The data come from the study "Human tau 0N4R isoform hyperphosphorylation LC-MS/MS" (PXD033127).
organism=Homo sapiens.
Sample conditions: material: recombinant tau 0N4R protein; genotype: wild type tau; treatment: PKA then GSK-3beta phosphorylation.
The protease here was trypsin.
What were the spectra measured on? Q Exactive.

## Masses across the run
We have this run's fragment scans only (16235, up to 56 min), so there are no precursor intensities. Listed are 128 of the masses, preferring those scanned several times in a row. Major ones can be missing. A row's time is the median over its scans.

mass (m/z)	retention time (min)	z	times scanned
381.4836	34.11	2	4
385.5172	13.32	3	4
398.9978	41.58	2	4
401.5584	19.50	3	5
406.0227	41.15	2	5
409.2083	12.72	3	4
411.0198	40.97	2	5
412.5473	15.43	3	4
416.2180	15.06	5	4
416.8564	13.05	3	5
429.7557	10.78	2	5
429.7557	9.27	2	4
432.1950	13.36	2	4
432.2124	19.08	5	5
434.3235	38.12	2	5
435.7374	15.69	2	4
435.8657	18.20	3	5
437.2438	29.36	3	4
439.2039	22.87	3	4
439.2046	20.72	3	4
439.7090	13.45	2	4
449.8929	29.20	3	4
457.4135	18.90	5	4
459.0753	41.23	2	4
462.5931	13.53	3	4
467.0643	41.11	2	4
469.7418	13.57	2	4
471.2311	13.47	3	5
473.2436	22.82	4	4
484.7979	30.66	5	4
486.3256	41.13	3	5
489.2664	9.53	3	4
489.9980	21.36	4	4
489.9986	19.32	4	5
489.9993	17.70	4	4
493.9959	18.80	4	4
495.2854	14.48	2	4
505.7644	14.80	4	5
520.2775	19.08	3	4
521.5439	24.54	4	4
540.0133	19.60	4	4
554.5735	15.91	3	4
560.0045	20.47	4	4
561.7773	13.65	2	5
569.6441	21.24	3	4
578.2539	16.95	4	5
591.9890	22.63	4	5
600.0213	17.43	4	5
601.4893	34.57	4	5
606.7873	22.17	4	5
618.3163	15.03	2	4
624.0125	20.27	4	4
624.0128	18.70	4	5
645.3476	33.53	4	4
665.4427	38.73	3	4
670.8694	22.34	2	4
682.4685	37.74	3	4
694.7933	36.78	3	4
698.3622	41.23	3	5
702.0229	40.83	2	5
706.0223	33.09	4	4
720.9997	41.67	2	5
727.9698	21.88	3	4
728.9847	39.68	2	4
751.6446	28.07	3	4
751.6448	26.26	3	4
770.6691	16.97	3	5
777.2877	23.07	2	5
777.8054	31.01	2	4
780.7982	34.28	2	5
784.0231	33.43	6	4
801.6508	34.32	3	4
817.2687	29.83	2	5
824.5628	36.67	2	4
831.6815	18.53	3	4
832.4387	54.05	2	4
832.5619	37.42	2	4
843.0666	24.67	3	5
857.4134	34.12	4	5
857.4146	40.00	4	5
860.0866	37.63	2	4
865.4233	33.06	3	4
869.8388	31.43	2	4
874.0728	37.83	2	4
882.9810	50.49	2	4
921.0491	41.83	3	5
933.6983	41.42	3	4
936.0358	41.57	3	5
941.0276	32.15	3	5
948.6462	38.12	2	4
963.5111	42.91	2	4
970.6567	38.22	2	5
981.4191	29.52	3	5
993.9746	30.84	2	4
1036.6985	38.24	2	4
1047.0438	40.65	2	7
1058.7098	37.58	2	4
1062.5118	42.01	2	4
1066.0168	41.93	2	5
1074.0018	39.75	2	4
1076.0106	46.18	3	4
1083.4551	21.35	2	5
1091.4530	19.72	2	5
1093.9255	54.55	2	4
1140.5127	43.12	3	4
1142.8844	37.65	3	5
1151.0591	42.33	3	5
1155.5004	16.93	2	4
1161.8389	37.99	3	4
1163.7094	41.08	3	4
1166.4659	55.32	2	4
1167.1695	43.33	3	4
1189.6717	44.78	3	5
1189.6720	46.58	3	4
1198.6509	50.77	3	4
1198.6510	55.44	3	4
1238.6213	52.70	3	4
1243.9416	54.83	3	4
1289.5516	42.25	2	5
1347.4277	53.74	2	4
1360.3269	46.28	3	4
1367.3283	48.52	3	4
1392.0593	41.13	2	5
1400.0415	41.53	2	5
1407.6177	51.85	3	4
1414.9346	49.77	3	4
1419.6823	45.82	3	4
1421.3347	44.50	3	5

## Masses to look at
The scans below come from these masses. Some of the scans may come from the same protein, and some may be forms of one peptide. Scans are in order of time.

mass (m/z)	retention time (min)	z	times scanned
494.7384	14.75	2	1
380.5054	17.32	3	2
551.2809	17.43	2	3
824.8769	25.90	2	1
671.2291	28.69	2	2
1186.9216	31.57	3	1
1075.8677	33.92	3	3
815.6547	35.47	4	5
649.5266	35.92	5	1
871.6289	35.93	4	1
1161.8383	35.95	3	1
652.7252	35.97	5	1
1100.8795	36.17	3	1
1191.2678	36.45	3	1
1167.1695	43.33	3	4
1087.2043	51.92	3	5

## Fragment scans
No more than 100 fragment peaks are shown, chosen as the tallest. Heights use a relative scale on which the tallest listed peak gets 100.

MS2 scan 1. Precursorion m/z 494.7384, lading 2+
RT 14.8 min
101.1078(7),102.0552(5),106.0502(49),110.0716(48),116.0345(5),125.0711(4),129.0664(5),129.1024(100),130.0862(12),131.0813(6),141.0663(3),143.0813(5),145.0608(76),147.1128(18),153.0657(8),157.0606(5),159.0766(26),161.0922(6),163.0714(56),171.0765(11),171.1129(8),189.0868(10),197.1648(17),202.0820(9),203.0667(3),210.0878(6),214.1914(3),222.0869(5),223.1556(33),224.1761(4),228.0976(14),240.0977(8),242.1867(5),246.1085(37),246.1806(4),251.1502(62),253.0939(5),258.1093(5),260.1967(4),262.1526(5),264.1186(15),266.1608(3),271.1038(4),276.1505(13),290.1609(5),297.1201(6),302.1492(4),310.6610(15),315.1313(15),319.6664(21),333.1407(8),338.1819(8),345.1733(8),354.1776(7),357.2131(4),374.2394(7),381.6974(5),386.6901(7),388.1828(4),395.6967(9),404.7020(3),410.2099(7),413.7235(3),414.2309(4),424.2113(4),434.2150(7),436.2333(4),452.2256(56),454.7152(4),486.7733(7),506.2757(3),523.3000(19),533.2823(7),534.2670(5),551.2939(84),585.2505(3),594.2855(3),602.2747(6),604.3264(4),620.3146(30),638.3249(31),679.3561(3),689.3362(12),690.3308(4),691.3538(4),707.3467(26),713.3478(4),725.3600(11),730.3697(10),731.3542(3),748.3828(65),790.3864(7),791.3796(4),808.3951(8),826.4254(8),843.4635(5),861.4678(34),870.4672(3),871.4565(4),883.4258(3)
Putative peptide: HLSNVSSTGS
ID confidence: 99%
From: Microtubule-associated protein tau (MAPT, P10636)
Ion assignments: 551.2939 b5, 145.0608 y2-H2O, 251.1502 b2, 452.2256 b4, 163.0714 y2, 106.0502 y1, 110.0716 immonium H, 246.1085 y3-H2O, 223.1556 a2, 638.3249 b6, 620.3146 b6-H2O, 159.0766 internal TG, 707.3467 b7-H2O, 319.6664 b6²⁺, 523.3000 a5, 310.6610 b6-H2O²⁺, 264.1186 y3, 276.1505 b5²⁺, 171.0765 internal ST-H2O, 725.3600 b7, 189.0868 internal ST, 202.0820 internal SN, 808.3951 b8-H2O, 333.1407 y4-H2O, 338.1819 b3, 354.1776 b7-H2O²⁺, 434.2150 b4-H2O, 533.2823 b5-H2O, 161.0922 internal ST-CO, 131.0813 internal TG-CO, 534.2670 b5-NH3, 388.1828 internal SNVS, 404.7020 b8-H2O²⁺, 883.4258 b9, 141.0663 internal TG-H2O

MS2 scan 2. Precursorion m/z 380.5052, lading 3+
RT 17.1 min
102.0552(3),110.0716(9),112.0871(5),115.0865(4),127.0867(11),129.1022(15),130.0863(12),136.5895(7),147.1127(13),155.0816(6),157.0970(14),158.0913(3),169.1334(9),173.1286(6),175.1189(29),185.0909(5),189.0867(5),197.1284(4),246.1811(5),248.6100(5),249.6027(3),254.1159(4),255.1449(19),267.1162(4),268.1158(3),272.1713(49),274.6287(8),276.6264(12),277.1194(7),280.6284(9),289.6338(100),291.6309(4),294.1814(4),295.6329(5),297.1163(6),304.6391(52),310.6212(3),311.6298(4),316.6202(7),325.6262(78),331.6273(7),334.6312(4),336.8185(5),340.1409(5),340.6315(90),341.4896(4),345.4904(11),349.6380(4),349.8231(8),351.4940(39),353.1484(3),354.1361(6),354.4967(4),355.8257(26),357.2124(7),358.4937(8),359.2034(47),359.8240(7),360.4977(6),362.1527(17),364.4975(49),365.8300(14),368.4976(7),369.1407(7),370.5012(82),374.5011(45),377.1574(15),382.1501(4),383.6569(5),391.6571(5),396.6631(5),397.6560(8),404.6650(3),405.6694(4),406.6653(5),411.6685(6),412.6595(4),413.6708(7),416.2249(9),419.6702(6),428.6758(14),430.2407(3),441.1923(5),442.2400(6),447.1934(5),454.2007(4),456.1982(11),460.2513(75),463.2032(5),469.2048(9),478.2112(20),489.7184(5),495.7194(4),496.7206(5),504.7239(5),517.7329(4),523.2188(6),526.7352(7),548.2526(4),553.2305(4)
Putative peptide: SPVVSGDTSPR with a calcium ion in place of two protons (+37.947 Da) (unlocalised)
ID confidence: 90%
From: Microtubule-associated protein tau (MAPT, P10636)
Ion assignments: 460.2513 y4, 272.1713 y2, 359.2034 y3, 374.5011 precursor-H2O³⁺, 351.4940 y10³⁺, 175.1189 y1, 478.2112 y9²⁺, 255.1449 y2-NH3, 157.0970 a2, 428.6758 y8²⁺, 469.2048 y9-H2O²⁺, 526.7352 y10²⁺, 136.5895 y2²⁺, 442.2400 y4-H2O, 419.6702 y8-H2O²⁺, 185.0909 b2, 112.0871 immonium R-NH3, 517.7329 y10-H2O²⁺, 158.0913 y1-NH3

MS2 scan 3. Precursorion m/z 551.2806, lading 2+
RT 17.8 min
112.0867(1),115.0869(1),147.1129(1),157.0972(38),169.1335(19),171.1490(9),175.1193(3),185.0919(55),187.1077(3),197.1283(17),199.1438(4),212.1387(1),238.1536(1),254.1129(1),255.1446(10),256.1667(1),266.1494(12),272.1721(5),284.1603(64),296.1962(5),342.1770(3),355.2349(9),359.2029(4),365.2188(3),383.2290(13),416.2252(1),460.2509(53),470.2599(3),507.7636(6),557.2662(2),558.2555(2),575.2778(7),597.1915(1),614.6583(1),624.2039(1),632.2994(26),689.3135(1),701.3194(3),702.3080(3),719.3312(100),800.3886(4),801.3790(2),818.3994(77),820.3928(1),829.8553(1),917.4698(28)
Compared with scan 2, this peptide measures about 37.95 Da lighter. The peaks in common include that scan's b2, y1, y2, y3 and y4. Moved by the same mass, divided by the ion's charge: scan 2's y10²⁺ to 507.7636.
Putative peptide: SPVVSGDTSPR
ID confidence: 99%
From: Microtubule-associated protein tau (MAPT, P10636)
Ion assignments: 719.3312 y7, 818.3994 y8, 284.1603 b3, 185.0919 b2, 460.2509 y4, 157.0972 a2, 917.4698 y9, 632.2994 y6, 169.1335 internal PV-CO, 197.1283 internal PV, 383.2290 b4, 266.1494 b3-H2O, 255.1446 y2-NH3, 171.1490 internal VV-CO, 355.2349 a4, 575.2778 y5, 507.7636 y10²⁺, 296.1962 internal PVV, 272.1721 y2, 199.1438 internal VV, 359.2029 y3, 800.3886 y8-H2O, 342.1770 y3-NH3, 470.2599 b5, 701.3194 y7-H2O, 365.2188 b4-H2O, 175.1193 y1, 702.3080 y7-NH3, 187.1077 internal VS, 801.3790 y8-NH3, 557.2662 y5-H2O, 558.2555 y5-NH3, 256.1667 a3, 112.0867 immonium R-NH3

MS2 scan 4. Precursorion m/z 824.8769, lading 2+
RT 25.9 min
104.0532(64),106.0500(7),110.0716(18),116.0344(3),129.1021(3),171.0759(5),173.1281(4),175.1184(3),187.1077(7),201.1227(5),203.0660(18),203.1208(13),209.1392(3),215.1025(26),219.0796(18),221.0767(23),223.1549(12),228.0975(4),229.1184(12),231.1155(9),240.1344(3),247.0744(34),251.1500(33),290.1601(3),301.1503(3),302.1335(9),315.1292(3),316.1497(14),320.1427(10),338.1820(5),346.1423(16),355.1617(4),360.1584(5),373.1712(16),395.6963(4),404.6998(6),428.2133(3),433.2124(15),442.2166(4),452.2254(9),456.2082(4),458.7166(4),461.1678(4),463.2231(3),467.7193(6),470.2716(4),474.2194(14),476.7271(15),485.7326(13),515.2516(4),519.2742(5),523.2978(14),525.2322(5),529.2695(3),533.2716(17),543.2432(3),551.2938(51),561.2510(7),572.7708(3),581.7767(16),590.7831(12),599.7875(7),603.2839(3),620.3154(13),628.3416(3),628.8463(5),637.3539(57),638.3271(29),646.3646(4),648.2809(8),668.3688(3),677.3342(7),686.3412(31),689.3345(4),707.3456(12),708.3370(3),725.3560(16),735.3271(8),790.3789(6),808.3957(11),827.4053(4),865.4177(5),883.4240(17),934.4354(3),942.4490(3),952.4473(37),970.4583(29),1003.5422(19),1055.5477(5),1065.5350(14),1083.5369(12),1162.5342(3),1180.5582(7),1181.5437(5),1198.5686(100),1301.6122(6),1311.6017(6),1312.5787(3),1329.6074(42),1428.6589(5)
Compared with scan 1, the neutral mass is about 660.28 Da heavier. Recurring here: scan 1's b2, b3, b4, b5, b6, b7, b9 and y1.
Putative peptide: HLSNVSSTGSIDMVDS
ID confidence: 99%
From: Microtubule-associated protein tau (MAPT, P10636)
Ion assignments: 1198.5686 b12, 104.0532 immonium M, 551.2938 b5, 1329.6074 b13, 952.4473 b10-H2O, 247.0744 internal DM, 251.1500 b2, 970.4583 b10, 638.3271 b6, 215.1025 internal VD, 221.0767 y2, 203.0660 y2-H2O, 110.0716 immonium H, 219.0796 internal DM-CO, 883.4240 b9, 533.2716 b11-H2O²⁺, 346.1423 internal DMV, 725.3560 b7, 373.1712 internal GSID, 476.7271 b10-H2O²⁺, 433.2124 b9-H2O²⁺, 316.1497 internal SID, 1065.5350 b11-H2O, 523.2978 a5, 620.3154 b6-H2O, 203.1208 internal MV-CO, 485.7326 b10²⁺, 223.1549 a2, 229.1184 internal ID, 707.3456 b7-H2O, 590.7831 b12-H2O²⁺, 1083.5369 b11, 808.3957 b8-H2O, 320.1427 y3, 302.1335 y3-H2O, 452.2254 b4, 231.1155 internal MV, 106.0500 y1, 599.7875 b12²⁺, 1180.5582 b12-H2O, 187.1077 internal VS, 404.6998 b8-H2O²⁺, 1301.6122 a13, 1311.6017 b13-H2O, 1055.5477 a11, 360.1584 internal IDM, 865.4177 b9-H2O, 201.1227 internal LS, 338.1820 b3, 1181.5437 b12-NH3, 461.1678 internal DMVD, 173.1281 internal LS-CO, 442.2166 b9²⁺, 708.3370 b7-NH3, 1312.5787 b13-NH3, 301.1503 internal SNV

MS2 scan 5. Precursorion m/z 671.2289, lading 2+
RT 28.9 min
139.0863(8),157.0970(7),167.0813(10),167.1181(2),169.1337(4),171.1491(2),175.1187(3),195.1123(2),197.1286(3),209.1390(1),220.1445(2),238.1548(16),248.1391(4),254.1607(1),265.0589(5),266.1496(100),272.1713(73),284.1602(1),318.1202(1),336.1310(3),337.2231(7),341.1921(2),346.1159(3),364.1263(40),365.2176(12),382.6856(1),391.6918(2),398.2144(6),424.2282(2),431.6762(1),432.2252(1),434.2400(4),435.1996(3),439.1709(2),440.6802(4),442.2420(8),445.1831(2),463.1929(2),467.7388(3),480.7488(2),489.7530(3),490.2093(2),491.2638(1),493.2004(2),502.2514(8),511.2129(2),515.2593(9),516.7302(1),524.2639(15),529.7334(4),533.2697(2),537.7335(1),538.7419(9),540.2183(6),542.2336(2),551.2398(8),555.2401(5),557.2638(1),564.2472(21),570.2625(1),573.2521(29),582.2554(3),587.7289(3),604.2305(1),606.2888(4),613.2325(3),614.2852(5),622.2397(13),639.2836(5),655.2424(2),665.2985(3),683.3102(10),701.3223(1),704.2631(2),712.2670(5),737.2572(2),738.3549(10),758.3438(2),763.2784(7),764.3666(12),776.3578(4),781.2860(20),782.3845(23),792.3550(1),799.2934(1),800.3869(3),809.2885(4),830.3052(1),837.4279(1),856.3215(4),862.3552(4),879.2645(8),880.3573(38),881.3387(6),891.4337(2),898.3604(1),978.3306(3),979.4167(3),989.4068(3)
Putative peptide: S[Phospho]PVVS[Phospho]GDTS[Phospho]PR
ID confidence: 99%
From: Microtubule-associated protein tau (MAPT, P10636)
Ion assignments: 266.1496 b3-H3PO4, 272.1713 y2, 364.1263 b3, 880.3573 y8-H3PO4, 781.2860 y7-H3PO4, 622.2397 precursor-H3PO4²⁺, 365.2176 b4-H3PO4, 167.0813 b2-H3PO4, 538.7419 y10-H3PO4²⁺, 879.2645 y7, 442.2420 y4-H3PO4, 540.2183 y4, 712.2670 y6, 614.2852 y6-H3PO4, 265.0589 b2, 440.6802 y8-H3PO4²⁺, 169.1337 internal PV-CO, 336.1310 a3, 346.1159 b3-H2O, 175.1187 y1, 587.7289 y10²⁺, 978.3306 y8, 979.4167 y9-H3PO4, 435.1996 a4, 197.1286 internal PV, 704.2631 b7-H3PO4, 439.1709 y3, 490.2093 y9-H3PO4²⁺, 445.1831 b4-H2O, 655.2424 y5, 341.1921 y3-H3PO4, 463.1929 b4, 254.1607 y2-H2O, 557.2638 y5-H3PO4

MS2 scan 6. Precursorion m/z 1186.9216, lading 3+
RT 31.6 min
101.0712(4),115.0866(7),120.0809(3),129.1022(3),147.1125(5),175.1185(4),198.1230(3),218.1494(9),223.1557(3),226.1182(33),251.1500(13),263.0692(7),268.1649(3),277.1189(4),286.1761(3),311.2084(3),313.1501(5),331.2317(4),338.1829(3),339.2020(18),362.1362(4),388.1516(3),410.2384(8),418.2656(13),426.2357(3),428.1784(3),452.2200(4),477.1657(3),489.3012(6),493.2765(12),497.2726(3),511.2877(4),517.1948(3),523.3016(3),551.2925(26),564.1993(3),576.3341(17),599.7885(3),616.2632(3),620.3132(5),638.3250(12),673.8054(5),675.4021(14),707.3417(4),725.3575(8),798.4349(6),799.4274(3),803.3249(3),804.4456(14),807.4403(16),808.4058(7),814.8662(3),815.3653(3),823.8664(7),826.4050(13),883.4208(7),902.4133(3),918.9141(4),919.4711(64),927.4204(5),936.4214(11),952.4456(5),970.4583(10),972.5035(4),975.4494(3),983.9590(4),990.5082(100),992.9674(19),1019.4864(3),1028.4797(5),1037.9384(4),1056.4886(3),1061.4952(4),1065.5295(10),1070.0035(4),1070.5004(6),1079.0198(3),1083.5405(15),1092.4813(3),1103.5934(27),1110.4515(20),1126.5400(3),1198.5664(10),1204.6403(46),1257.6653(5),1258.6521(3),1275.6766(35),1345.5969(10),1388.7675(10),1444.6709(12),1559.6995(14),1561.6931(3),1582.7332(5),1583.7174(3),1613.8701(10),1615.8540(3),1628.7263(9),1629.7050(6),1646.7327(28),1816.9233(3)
Compared with scan 4, the neutral mass is about 1910.00 Da heavier. Shared peaks include that scan's b5, b6, b7, b9, b10, b11, b12 and b12²⁺.
Putative peptide: HLSNVSSTGSIDM[Oxidation]VDSPQLATLADEVSASLAKQ[Deamidated]GL
ID confidence: 85%
From: Microtubule-associated protein tau (MAPT, P10636)
Ion assignments: 1646.7327 b16, 1103.5934 y11, 551.2925 b5, 992.9674 b19²⁺, 339.2020 internal PQL, 1083.5405 b11, 1559.6995 b15, 251.1500 b2, 826.4050 b8, 1444.6709 b14, 638.3250 b6, 936.4214 b18²⁺, 1065.5295 b11-H2O, 970.4583 b10, 1198.5664 b12, 1345.5969 b13, 1628.7263 b16-H2O, 725.3575 b7, 410.2384 internal PQLA, 883.4208 b9, 823.8664 b16²⁺, 1070.5004 b21-NH3²⁺, 1629.7050 b16-NH3, 952.4456 b10-H2O, 927.4204 b18-H2O²⁺, 1028.4797 b20²⁺, 620.3132 b6-H2O, 313.1501 internal SPQ, 1582.7332 b16-CH4SO, 983.9590 b19-H2O²⁺, 452.2200 b4, 101.0712 immonium Q, 1070.0035 b21-H2O²⁺, 362.1362 internal DM[Oxidation]V, 511.2877 internal PQLAT, 707.3417 b7-H2O, 1019.4864 b20-H2O²⁺, 223.1557 a2, 1126.5400 b22-H2O²⁺, 523.3016 a5, 268.1649 internal LAT-H2O, 428.1784 internal DSPQ, 338.1829 b3, 815.3653 b16-H2O²⁺+i, 426.2357 internal SPQL, 477.1657 internal DM[Oxidation]VD, 286.1761 internal LAT, 599.7885 b12²⁺, 814.8662 b16-H2O²⁺

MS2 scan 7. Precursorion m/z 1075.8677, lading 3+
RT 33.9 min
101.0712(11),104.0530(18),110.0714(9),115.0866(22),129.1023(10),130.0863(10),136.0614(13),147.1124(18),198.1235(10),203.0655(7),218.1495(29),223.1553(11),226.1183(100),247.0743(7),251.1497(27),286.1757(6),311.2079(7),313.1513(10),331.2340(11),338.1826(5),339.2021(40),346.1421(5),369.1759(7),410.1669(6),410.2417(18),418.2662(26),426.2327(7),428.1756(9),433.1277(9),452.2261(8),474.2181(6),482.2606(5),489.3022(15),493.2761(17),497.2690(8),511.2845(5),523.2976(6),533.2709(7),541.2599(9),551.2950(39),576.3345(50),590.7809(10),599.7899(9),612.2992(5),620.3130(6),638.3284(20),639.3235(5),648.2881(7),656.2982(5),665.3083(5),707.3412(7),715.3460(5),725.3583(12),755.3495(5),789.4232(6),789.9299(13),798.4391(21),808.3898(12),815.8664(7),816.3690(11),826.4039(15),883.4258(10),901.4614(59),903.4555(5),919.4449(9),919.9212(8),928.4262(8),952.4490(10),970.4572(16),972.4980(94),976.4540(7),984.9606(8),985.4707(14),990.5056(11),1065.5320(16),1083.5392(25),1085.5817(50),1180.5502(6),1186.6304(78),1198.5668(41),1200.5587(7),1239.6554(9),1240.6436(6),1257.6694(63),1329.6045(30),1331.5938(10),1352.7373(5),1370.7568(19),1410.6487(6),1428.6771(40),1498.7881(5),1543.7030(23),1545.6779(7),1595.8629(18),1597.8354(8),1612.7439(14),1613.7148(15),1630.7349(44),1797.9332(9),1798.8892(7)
Putative peptide: HLSNVSSTGSIDMVDSPQLATLADE[Dehydrated]VSASLAK
ID confidence: 45%
Other possibilities: HLSNVSSTGSIDMVDSPQLATLAD[Dehydrated]EVSASLAK (confidence 40%)
The site of the modification is ambiguous.
From: Microtubule-associated protein tau (MAPT, P10636)
Ion assignments under the best match: 226.1183 internal PQ, 972.4980 y10, 1186.6304 y12, 1257.6694 y13, 901.4614 y9, 1085.5817 y11, 576.3345 y6, 1630.7349 b16, 1198.5668 b12, 1428.6771 b14, 339.2021 internal PQL, 551.2950 b5, 1329.6045 b13, 218.1495 y2, 251.1497 b2, 418.2662 y4, 1083.5392 b11, 1543.7030 b15, 798.4391 y16²⁺, 638.3284 b6, 1370.7568 y14, 147.1124 y1, 1595.8629 y16, 104.0530 immonium M, 410.2417 internal PQLA, 970.4572 b10, 1065.5320 b11-H2O, 1613.7148 b16-NH3, 826.4039 b8, 489.3022 y5, 985.4707 b19²⁺+i, 808.3898 b8-H2O, 725.3583 b7, 331.2340 y3, 223.1553 a2, 101.0712 immonium Q, 816.3690 b16²⁺+i, 313.1513 internal SPQ, 198.1235 internal PQ-CO, 883.4258 b9, 952.4490 b10-H2O, 129.1023 y1-H2O, 130.0863 y1-NH3, 590.7809 b12-H2O²⁺, 110.0714 immonium H, 1797.9332 y18, 1239.6554 y13-H2O, 428.1756 internal DSPQ, 599.7899 b12²⁺, 928.4262 b18²⁺, 984.9606 b19²⁺, 919.9212 b18-NH3²⁺, 452.2261 b4, 203.0655 internal DS, 815.8664 b16²⁺, 247.0743 internal DM, 369.1759 internal E[Dehydrated]VSA, 707.3412 b7-H2O, 426.2327 internal SPQL, 533.2709 b11-H2O²⁺, 976.4540 b19-NH3²⁺, 523.2976 a5, 620.3130 b6-H2O, 1240.6436 y13-NH3, 286.1757 internal LAT, 789.4232 y16-H2O²⁺, 1180.5502 b12-H2O, 346.1421 internal DMV, 656.2982 b13-H2O²⁺, 1352.7373 y14-H2O, 665.3083 b13²⁺, 511.2845 internal PQLAT, 338.1826 b3

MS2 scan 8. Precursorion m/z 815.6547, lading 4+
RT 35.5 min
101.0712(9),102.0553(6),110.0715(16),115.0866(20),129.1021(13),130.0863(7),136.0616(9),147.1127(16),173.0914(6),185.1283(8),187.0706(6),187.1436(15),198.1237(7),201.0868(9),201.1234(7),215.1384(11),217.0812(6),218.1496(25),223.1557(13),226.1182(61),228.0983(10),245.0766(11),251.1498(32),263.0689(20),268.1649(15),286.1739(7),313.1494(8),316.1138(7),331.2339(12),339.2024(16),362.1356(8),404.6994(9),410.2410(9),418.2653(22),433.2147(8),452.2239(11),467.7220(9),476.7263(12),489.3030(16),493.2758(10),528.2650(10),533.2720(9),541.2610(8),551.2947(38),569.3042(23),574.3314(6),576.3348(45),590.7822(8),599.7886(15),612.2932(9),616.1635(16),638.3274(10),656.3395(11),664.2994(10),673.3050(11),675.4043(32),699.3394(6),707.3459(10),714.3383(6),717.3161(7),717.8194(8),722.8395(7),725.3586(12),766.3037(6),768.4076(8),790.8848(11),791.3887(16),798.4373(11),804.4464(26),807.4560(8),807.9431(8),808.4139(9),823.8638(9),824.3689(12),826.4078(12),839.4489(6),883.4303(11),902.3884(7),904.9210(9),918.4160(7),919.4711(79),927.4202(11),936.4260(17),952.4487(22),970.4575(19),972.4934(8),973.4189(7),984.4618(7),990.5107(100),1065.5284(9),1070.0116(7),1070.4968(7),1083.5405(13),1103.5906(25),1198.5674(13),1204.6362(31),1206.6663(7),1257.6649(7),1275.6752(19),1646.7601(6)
Relative to scan 6, the neutral mass is about 299.15 Da lighter. The peaks in common include scan 6's b8, b9, b10, b11, b12, b12²⁺, b16²⁺ and b18²⁺. Moved by the same mass: that scan's y11 to 804.4464 (y8 here).
Putative peptide: HLSNVSSTGSIDM[Oxidation]VDSPQLATLADEVSASLAK
ID confidence: 99%
From: Microtubule-associated protein tau (MAPT, P10636)
Ion assignments: 990.5107 y10, 919.4711 y9, 226.1182 internal PQ, 576.3348 y6, 551.2947 b5, 675.4043 y7, 251.1498 b2, 1204.6362 y12, 804.4464 y8, 218.1496 y2, 1103.5906 y11, 418.2653 y4, 952.4487 b10-H2O, 263.0689 internal DM[Oxidation], 1275.6752 y13, 970.4575 b10, 936.4260 b18²⁺, 489.3030 y5, 147.1127 y1, 110.0715 immonium H, 339.2024 internal PQL, 599.7886 b12²⁺, 187.1436 internal TL-CO, 268.1649 internal LAT-H2O, 1198.5674 b12, 129.1021 y1-H2O, 223.1557 a2, 1083.5405 b11, 476.7263 b10-H2O²⁺, 725.3586 b7, 824.3689 b16²⁺+i, 331.2339 y3, 826.4078 b8, 673.3050 b13²⁺, 215.1384 internal TL, 883.4303 b9, 245.0766 internal DE, 927.4202 b18-H2O²⁺, 452.2239 b4, 798.4373 y16-H2O²⁺, 638.3274 b6, 707.3459 b7-H2O, 664.2994 b13-H2O²⁺, 101.0712 immonium Q, 410.2410 internal PQLA, 404.6994 b8-H2O²⁺, 1065.5284 b11-H2O, 823.8638 b16²⁺, 533.2720 b11-H2O²⁺, 590.7822 b12-H2O²⁺, 433.2147 b9-H2O²⁺, 362.1356 internal DM[Oxidation]V, 185.1283 internal LA, 972.4934 y10-H2O, 313.1494 internal SPQ, 1070.4968 b21-NH3²⁺, 201.1234 y2-NH3, 1257.6649 y13-H2O, 1070.0116 b21-H2O²⁺, 316.1138 internal ADE, 722.8395 b14²⁺, 198.1237 internal PQ-CO, 286.1739 internal LAT, 130.0863 y1-NH3, 984.4618 b19-NH3²⁺, 173.0914 internal AT, 217.0812 internal DE-CO, 187.0706 internal AD, 102.0553 immonium E

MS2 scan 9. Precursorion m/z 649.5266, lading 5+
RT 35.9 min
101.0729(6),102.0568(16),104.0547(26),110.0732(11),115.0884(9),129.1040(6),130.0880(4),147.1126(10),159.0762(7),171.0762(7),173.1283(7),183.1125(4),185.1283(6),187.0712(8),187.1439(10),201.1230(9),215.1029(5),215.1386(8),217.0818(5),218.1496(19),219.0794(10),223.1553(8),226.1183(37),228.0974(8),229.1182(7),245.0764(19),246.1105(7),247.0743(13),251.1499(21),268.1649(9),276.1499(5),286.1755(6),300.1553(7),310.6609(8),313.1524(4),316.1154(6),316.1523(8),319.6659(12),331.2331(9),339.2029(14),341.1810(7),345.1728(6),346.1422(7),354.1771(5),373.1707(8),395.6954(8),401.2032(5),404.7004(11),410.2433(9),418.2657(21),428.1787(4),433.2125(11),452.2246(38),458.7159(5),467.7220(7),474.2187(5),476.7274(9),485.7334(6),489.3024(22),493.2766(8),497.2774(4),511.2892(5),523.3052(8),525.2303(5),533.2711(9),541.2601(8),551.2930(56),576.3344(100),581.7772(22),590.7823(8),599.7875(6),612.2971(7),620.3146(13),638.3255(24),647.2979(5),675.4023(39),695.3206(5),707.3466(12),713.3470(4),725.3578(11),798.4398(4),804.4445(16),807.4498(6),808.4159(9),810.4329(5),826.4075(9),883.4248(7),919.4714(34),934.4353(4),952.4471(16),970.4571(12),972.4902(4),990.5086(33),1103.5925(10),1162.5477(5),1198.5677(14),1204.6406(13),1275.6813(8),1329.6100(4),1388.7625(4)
Compared with scan 8, the neutral mass is about 15.99 Da lighter. Shared peaks include that scan's y6, y7, y8, y9, y10, y11, y12 and y13.
Putative peptide: HLSNVSSTGSIDMVDSPQLATLADEVSASLAK
ID confidence: 99%
From: Microtubule-associated protein tau (MAPT, P10636)
Ion assignments: 576.3344 y6, 551.2930 b5, 675.4023 y7, 452.2246 b4, 226.1183 internal PQ, 919.4714 y9, 990.5086 y10, 104.0547 immonium M, 638.3255 b6, 489.3024 y5, 418.2657 y4, 251.1499 b2, 245.0764 internal DE, 218.1496 y2, 804.4445 y8, 952.4471 b10-H2O, 339.2029 internal PQL, 1198.5677 b12, 620.3146 b6-H2O, 247.0743 internal DM, 1204.6406 y12, 970.4571 b10, 707.3466 b7-H2O, 319.6659 b6²⁺, 404.7004 b8-H2O²⁺, 433.2125 b9-H2O²⁺, 110.0732 immonium H, 725.3578 b7, 187.1439 internal TL-CO, 219.0794 internal DM-CO, 147.1126 y1, 1103.5925 y11, 331.2331 y3, 476.7274 b10-H2O²⁺, 201.1230 y2-NH3, 268.1649 internal LAT-H2O, 533.2711 b11-H2O²⁺, 826.4075 b8, 1275.6813 y13, 228.0974 internal STG-H2O, 590.7823 b12-H2O²⁺, 310.6609 b6-H2O²⁺, 316.1523 internal SID, 187.0712 internal AD, 215.1386 internal TL, 223.1553 a2, 373.1707 internal GSID, 246.1105 internal STG, 883.4248 b9, 159.0762 internal TG, 346.1422 internal DMV, 300.1553 internal LAD, 229.1182 internal ID, 485.7334 b10²⁺, 185.1283 internal LA, 599.7875 b12²⁺, 316.1154 internal ADE, 286.1755 internal LAT, 217.0818 internal DE-CO, 215.1029 internal VD, 511.2892 internal PQLAT, 276.1499 b5²⁺, 401.2032 internal TLAD, 354.1771 b7-H2O²⁺, 1329.6100 b13, 313.1524 internal SPQ, 130.0880 y1-NH3, 972.4902 y10-H2O, 428.1787 internal DSPQ, 1388.7625 y14, 798.4398 y16-H2O²⁺

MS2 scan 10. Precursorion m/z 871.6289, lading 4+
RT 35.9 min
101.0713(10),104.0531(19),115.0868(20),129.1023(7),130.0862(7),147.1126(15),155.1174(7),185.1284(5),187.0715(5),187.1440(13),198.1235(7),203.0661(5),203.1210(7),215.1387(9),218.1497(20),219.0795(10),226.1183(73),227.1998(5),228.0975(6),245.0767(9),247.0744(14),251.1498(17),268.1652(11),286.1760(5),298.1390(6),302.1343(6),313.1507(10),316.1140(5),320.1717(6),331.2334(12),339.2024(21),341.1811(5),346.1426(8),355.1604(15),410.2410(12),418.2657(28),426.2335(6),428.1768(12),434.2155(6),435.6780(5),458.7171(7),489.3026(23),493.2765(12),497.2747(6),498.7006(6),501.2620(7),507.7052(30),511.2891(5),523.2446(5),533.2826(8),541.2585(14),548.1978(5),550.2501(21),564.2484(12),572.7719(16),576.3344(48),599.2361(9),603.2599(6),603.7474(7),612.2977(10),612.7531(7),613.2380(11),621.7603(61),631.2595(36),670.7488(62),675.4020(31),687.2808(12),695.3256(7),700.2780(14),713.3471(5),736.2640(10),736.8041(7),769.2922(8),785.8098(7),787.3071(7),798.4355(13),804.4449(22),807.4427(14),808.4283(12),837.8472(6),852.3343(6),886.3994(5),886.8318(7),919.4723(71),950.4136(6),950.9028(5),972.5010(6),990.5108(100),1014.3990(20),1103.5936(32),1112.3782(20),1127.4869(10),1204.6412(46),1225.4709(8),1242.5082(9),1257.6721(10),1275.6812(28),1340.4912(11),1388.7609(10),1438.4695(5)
Putative peptide: HLS[Phospho]NVS[Phospho]ST[Phospho]GSIDMVDSPQLATLADEVSASLAK
ID confidence: 35%
Other possibilities: HLS[Phospho]NVS[Phospho]STGS[Phospho]IDMVDSPQLATLADEVSASLAK (confidence 20%); HLS[Phospho]NVSS[Phospho]T[Phospho]GSIDMVDSPQLATLADEVSASLAK (confidence 15%); HLS[Phospho]NVS[Phospho]S[Phospho]TGSIDMVDSPQLATLADEVSASLAK (confidence 10%)
The site of the modification is ambiguous.
From: Microtubule-associated protein tau (MAPT, P10636)
Ion assignments under the best match: 990.5108 y10, 226.1183 internal PQ, 919.4723 y9, 670.7488 b12-H3PO4²⁺, 576.3344 y6, 1204.6412 y12, 631.2595 b5, 1103.5936 y11, 675.4020 y7, 418.2657 y4, 1275.6812 y13, 489.3026 y5, 804.4449 y8, 339.2024 internal PQL, 218.1497 y2, 1112.3782 b10-H3PO4, 104.0531 immonium M, 251.1498 b2, 147.1126 y1, 247.0744 internal DM, 807.4427 y16²⁺, 700.2780 b6-H3PO4, 798.4355 y16-H2O²⁺, 187.1440 internal TL-CO, 331.2334 y3, 428.1768 internal DSPQ, 410.2410 internal PQLA, 1340.4912 b12-H3PO4, 268.1652 internal LAT-H2O, 101.0713 immonium Q, 1388.7609 y14, 1257.6721 y13-H2O, 736.2640 b13-H3PO4²⁺, 313.1507 internal SPQ, 219.0795 internal DM-CO, 245.0767 internal DE, 215.1387 internal TL, 533.2826 b5-H3PO4, 346.1426 internal DMV, 1225.4709 b11-H3PO4, 130.0862 y1-NH3, 787.3071 b7-H3PO4, 129.1023 y1-H2O, 198.1235 internal PQ-CO, 886.8318 b16-H3PO4²⁺, 785.8098 b14-H3PO4²⁺, 426.2335 internal SPQL, 603.2599 a5, 972.5010 y10-H2O, 302.1343 internal VDS, 434.2155 b4-H3PO4, 320.1717 b3-H3PO4, 1438.4695 b12, 203.0661 internal DS, 286.1760 internal LAT, 185.1284 internal LA, 511.2891 internal PQLAT, 187.0715 internal AD, 316.1140 internal ADE

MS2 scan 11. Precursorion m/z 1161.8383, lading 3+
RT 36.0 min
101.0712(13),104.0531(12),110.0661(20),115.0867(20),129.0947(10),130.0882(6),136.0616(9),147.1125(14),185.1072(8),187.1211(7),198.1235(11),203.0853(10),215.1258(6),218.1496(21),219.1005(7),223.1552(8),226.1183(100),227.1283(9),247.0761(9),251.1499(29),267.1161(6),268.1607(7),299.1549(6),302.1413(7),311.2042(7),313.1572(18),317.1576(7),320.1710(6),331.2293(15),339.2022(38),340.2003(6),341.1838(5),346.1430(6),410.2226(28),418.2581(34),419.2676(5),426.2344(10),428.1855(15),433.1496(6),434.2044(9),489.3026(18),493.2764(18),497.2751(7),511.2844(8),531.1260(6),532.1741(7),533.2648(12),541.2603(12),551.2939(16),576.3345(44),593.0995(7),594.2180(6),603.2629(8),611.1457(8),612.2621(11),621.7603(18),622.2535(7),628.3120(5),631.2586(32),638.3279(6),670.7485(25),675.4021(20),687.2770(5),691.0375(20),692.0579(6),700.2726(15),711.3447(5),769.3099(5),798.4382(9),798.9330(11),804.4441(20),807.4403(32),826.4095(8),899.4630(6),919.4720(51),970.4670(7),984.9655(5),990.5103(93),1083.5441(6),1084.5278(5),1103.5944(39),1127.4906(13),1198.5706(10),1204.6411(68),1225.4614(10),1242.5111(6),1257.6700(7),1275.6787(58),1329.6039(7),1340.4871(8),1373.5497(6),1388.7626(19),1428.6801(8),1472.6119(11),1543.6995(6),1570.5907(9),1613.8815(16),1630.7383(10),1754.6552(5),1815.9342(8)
Putative peptide: HLSNVSS[Phospho]T[Phospho]GS[Phospho]IDMVDSPQLATLADEVSASLAK
ID confidence: 30%
Other possibilities: HLS[Phospho]NVS[Phospho]STGS[Phospho]IDMVDSPQLATLADEVSASLAK (confidence 15%); HLS[Phospho]NVS[Phospho]ST[Phospho]GSIDMVDSPQLATLADEVSASLAK (confidence 10%); HLS[Phospho]NVS[Phospho]S[Phospho]TGSIDMVDSPQLATLADEVSASLAK (confidence 10%)
The site of the modification is ambiguous.
From: Microtubule-associated protein tau (MAPT, P10636), if the peptide is right
Ion assignments under the best match: 226.1183 internal PQ, 990.5103 y10, 1204.6411 y12, 1275.6787 y13, 919.4720 y9, 576.3345 y6, 1103.5944 y11, 339.2022 internal PQL, 807.4403 y16²⁺, 251.1499 b2, 670.7485 b12-H3PO4²⁺, 218.1496 y2, 804.4441 y8, 675.4021 y7, 1388.7626 y14, 489.3026 y5, 551.2939 b5, 1613.8815 y16, 147.1125 y1, 101.0712 immonium Q, 104.0531 immonium M, 198.1235 internal PQ-CO, 798.9330 y16-NH3²⁺, 426.2344 internal SPQL, 1225.4614 b11-H3PO4, 247.0761 internal DM, 798.4382 y16-H2O²⁺, 1570.5907 b14-H3PO4, 223.1552 a2, 1815.9342 y18, 1340.4871 b12-H3PO4, 511.2844 internal PQLAT, 1257.6700 y13-H2O, 130.0882 y1-NH3, 638.3279 b6, 346.1430 internal DMV, 320.1710 b3-H2O, 899.4630 y18-H2O²⁺

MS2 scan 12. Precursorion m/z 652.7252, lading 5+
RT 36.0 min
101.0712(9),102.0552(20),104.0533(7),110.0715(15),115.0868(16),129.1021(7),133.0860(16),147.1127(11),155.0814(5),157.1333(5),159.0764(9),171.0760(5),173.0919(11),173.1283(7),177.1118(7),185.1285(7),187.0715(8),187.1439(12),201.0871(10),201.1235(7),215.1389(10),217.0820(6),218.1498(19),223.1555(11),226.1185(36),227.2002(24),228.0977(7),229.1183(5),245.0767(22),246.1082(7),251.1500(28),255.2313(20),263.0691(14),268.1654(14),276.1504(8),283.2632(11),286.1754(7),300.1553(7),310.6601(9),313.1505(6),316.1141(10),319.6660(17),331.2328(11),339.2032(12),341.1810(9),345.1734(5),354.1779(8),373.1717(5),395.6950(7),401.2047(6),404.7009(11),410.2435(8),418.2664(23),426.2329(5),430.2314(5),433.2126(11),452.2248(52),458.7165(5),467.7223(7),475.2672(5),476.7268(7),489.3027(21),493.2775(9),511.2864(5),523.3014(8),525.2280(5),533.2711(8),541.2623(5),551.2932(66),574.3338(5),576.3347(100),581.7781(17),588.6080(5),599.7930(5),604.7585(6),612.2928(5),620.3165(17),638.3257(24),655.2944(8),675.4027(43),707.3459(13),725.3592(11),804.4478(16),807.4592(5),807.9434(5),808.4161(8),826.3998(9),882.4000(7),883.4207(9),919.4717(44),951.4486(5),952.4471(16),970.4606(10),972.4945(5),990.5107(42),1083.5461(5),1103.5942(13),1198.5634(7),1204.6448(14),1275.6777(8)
Same neutral mass as scan 8, at another charge. Recurring here: that scan's y6, y7, y8, y9, y10, y11, y12 and y13.
Putative peptide: HLSNVSSTGSIDM[Oxidation]VDSPQLATLADEVSASLAK
ID confidence: 99%
From: Microtubule-associated protein tau (MAPT, P10636)
Ion assignments: 576.3347 y6, 551.2932 b5, 452.2248 b4, 919.4717 y9, 675.4027 y7, 990.5107 y10, 226.1185 internal PQ, 251.1500 b2, 638.3257 b6, 418.2664 y4, 245.0767 internal DE, 489.3027 y5, 102.0552 immonium E, 218.1498 y2, 620.3165 b6-H2O, 319.6660 b6²⁺, 952.4471 b10-H2O, 804.4478 y8, 110.0715 immonium H, 263.0691 internal DM[Oxidation], 1204.6448 y12, 268.1654 internal LAT-H2O, 707.3459 b7-H2O, 1103.5942 y11, 339.2032 internal PQL, 187.1439 internal TL-CO, 173.0919 internal AT, 404.7009 b8-H2O²⁺, 147.1127 y1, 725.3592 b7, 433.2126 b9-H2O²⁺, 331.2328 y3, 223.1555 a2, 970.4606 b10, 316.1141 internal ADE, 215.1389 internal TL, 883.4207 b9, 310.6601 b6-H2O²⁺, 826.3998 b8, 101.0712 immonium Q, 159.0764 internal TG, 276.1504 b5²⁺, 523.3014 a5, 1275.6777 y13, 187.0715 internal AD, 533.2711 b11-H2O²⁺, 354.1779 b7-H2O²⁺, 185.1285 internal LA, 201.1235 y2-NH3, 286.1754 internal LAT, 228.0977 internal STG-H2O, 246.1082 internal STG, 129.1021 y1-H2O, 104.0533 immonium M, 300.1553 internal LAD, 1198.5634 b12, 476.7268 b10-H2O²⁺, 313.1505 internal SPQ, 217.0820 internal DE-CO, 401.2047 internal TLAD, 599.7930 b12²⁺, 373.1717 internal GSID, 426.2329 internal SPQL, 511.2864 internal PQLAT, 1083.5461 b11, 229.1183 internal ID, 972.4945 y10-H2O, 157.1333 internal LA-CO, 155.0814 internal AT-H2O

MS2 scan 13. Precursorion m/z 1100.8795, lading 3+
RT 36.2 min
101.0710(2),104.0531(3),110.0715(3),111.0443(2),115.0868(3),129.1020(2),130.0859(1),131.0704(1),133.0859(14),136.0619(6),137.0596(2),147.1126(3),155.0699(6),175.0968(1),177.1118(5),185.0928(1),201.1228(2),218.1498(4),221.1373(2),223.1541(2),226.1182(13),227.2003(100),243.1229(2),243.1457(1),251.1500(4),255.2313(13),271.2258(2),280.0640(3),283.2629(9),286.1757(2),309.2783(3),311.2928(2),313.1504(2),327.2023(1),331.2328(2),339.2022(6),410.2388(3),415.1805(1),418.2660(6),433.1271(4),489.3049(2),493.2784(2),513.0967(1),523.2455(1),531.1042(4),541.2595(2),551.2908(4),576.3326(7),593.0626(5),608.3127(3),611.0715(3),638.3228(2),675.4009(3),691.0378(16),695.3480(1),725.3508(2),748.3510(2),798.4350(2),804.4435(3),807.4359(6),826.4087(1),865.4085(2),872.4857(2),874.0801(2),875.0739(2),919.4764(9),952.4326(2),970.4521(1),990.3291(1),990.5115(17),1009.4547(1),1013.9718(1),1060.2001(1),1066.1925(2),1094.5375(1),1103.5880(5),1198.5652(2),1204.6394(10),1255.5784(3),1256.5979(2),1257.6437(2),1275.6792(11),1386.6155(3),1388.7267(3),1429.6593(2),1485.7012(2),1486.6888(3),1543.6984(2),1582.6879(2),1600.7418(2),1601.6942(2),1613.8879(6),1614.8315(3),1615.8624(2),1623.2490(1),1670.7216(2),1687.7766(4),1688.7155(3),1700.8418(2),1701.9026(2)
Relative to scan 9, this peptide measures about 57.02 Da heavier. The peaks in common include scan 9's y6, y7, y8, y9, y10, y11, y12 and y13. Shifted by that mass: scan 9's b13 to 1386.6155.
Putative peptide: HLSNVSSTGSIDM[Carbamidomethyl]VDSPQLATLADEVSASLAK
ID confidence: 65%
Other possibilities: HLSNVSSTGSID[Carbamidomethyl]MVDSPQLATLADEVSASLAK (confidence 5%)
The site of the modification is ambiguous.
From: Microtubule-associated protein tau (MAPT, P10636), if the peptide is right
Ion assignments under the best match: 990.5115 y10, 1275.6792 y13, 1204.6394 y12, 919.4764 y9, 576.3326 y6, 418.2660 y4, 1613.8879 y16, 339.2022 internal PQL, 807.4359 y16²⁺, 1103.5880 y11, 1687.7766 b16, 218.1498 y2, 251.1500 b2, 551.2908 b5, 147.1126 y1, 110.0715 immonium H, 804.4435 y8, 104.0531 immonium M, 675.4009 y7, 1386.6155 b13, 410.2388 internal PQLA, 489.3049 y5, 1198.5652 b12, 331.2328 y3, 223.1541 a2, 1485.7012 b14, 1257.6437 y13-H2O, 101.0710 immonium Q, 1600.7418 b15, 798.4350 y16-H2O²⁺, 201.1228 y2-NH3, 313.1504 internal SPQ, 129.1020 y1-H2O, 638.3228 b6, 1582.6879 b15-H2O, 725.3508 b7, 865.4085 b9-H2O, 286.1757 internal LAT, 952.4326 b10-H2O, 1670.7216 b16-NH3, 130.0859 y1-NH3, 970.4521 b10, 826.4087 b8, 415.1805 internal ADEV

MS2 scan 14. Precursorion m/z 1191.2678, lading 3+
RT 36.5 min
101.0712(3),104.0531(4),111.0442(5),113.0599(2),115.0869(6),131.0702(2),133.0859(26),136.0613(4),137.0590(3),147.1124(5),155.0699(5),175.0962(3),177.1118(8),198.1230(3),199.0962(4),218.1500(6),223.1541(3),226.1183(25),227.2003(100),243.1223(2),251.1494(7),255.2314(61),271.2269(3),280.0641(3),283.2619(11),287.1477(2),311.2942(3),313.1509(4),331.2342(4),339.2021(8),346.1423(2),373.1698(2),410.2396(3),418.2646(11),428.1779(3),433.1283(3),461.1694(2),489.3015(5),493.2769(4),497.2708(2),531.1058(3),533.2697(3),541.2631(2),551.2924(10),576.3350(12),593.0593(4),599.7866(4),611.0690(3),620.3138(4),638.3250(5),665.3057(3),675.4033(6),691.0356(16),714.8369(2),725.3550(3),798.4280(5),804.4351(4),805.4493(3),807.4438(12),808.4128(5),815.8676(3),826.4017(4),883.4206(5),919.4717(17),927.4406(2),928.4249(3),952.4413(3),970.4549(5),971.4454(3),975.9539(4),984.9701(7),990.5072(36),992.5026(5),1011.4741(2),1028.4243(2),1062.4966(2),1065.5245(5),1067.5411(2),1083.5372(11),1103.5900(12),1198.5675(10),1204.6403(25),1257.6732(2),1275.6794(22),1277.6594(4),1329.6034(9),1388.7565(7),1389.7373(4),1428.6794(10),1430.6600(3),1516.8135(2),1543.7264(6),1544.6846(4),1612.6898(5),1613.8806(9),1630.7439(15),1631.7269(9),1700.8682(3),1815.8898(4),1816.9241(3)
Putative peptide: unassigned

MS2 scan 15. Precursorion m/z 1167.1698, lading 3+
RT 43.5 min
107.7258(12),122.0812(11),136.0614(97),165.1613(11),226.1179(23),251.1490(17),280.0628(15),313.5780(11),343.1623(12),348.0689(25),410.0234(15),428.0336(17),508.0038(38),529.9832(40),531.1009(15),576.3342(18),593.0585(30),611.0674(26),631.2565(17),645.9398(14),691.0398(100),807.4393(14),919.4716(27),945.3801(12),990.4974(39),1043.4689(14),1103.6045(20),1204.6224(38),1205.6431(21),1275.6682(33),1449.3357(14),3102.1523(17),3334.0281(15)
Putative peptide: HLS[Phospho]NVSST[Phospho]GSIDM[Oxidation]VDS[Phospho]PQLATLADEVSASLAK
ID confidence: 20%
Other possibilities: HLS[Phospho]NVSS[Phospho]TGSIDM[Oxidation]VDS[Phospho]PQLATLADEVSASLAK (confidence 20%); HLS[Phospho]NVS[Phospho]STGSIDM[Oxidation]VDS[Phospho]PQLATLADEVSASLAK (confidence 15%); HLS[Phospho]NVSST[Phospho]GS[Phospho]IDM[Oxidation]VDSPQLATLADEVSASLAK (confidence 5%)
The site of the modification is ambiguous.
From: Microtubule-associated protein tau (MAPT, P10636), if the peptide is right
Ion assignments under the best match: 990.4974 y10, 1204.6224 y12, 1275.6682 y13, 919.4716 y9, 1103.6045 y11, 576.3342 y6, 631.2565 b5, 251.1490 b2, 807.4393 y16²⁺, 945.3801 b9-H3PO4

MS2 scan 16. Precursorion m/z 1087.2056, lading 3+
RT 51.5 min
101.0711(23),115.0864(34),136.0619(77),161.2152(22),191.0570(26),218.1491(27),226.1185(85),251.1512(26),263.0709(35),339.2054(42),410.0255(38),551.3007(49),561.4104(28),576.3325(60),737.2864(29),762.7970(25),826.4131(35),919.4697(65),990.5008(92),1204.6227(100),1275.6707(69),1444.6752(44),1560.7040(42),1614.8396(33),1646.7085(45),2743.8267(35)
The same neutral mass as scan 8, at another charge, but 16 min later. Shared peaks include that scan's b5, b8, y2, y6, y9, y10, y12 and y13.
Putative peptide: HLSNVSSTGSIDM[Oxidation]VDSPQLATLADEVSASLAK
ID confidence: 90%
From: Microtubule-associated protein tau (MAPT, P10636)
Ion assignments: 1204.6227 y12, 990.5008 y10, 226.1185 internal PQ, 1275.6707 y13, 919.4697 y9, 576.3325 y6, 551.3007 b5, 1646.7085 b16, 1444.6752 b14, 826.4131 b8, 263.0709 internal DM[Oxidation], 218.1491 y2, 251.1512 b2, 101.0711 immonium Q

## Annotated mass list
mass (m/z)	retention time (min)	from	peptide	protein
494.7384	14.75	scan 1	HLSNVSSTGS	MAPT
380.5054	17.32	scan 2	SPVVSGDTSPR, carrying a calcium ion in place of two protons (+37.947 Da) at an undetermined site	MAPT
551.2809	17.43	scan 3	SPVVSGDTSPR	MAPT
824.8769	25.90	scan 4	HLSNVSSTGSIDMVDS	MAPT
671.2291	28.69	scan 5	S[Phospho]PVVS[Phospho]GDTS[Phospho]PR	MAPT
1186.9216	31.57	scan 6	HLSNVSSTGSIDM[Oxidation]VDSPQLATLADEVSASLAKQ[Deamidated]GL	MAPT
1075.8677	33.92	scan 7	HLSNVSSTGSIDMVDSPQLATLADE[Dehydrated]VSASLAK (site uncertain)	MAPT
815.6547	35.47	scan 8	HLSNVSSTGSIDM[Oxidation]VDSPQLATLADEVSASLAK	MAPT
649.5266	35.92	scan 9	HLSNVSSTGSIDMVDSPQLATLADEVSASLAK	MAPT
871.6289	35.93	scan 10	HLS[Phospho]NVS[Phospho]ST[Phospho]GSIDMVDSPQLATLADEVSASLAK (site uncertain)	MAPT
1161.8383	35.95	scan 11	HLSNVSS[Phospho]T[Phospho]GS[Phospho]IDMVDSPQLATLADEVSASLAK (only a guess)	MAPT, if the peptide is right
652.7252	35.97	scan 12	HLSNVSSTGSIDM[Oxidation]VDSPQLATLADEVSASLAK	MAPT
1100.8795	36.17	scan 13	HLSNVSSTGSIDM[Carbamidomethyl]VDSPQLATLADEVSASLAK (uncertain)	MAPT, if the peptide is right
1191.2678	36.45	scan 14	unlabelled	-
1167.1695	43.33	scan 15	HLS[Phospho]NVSST[Phospho]GSIDM[Oxidation]VDS[Phospho]PQLATLADEVSASLAK (only a guess)	MAPT, if the peptide is right
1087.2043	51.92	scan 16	HLSNVSSTGSIDM[Oxidation]VDSPQLATLADEVSASLAK	MAPT

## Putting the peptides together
- Scans 1, 2, 3, 4, 5, 6, 7, 8, 9, 10, 12 and 16: 5 peptides of Microtubule-associated protein tau (MAPT, P10636). These scans cover residues 713-758 of its 758 residues. Scans 11, 13 and 15 may belong here too.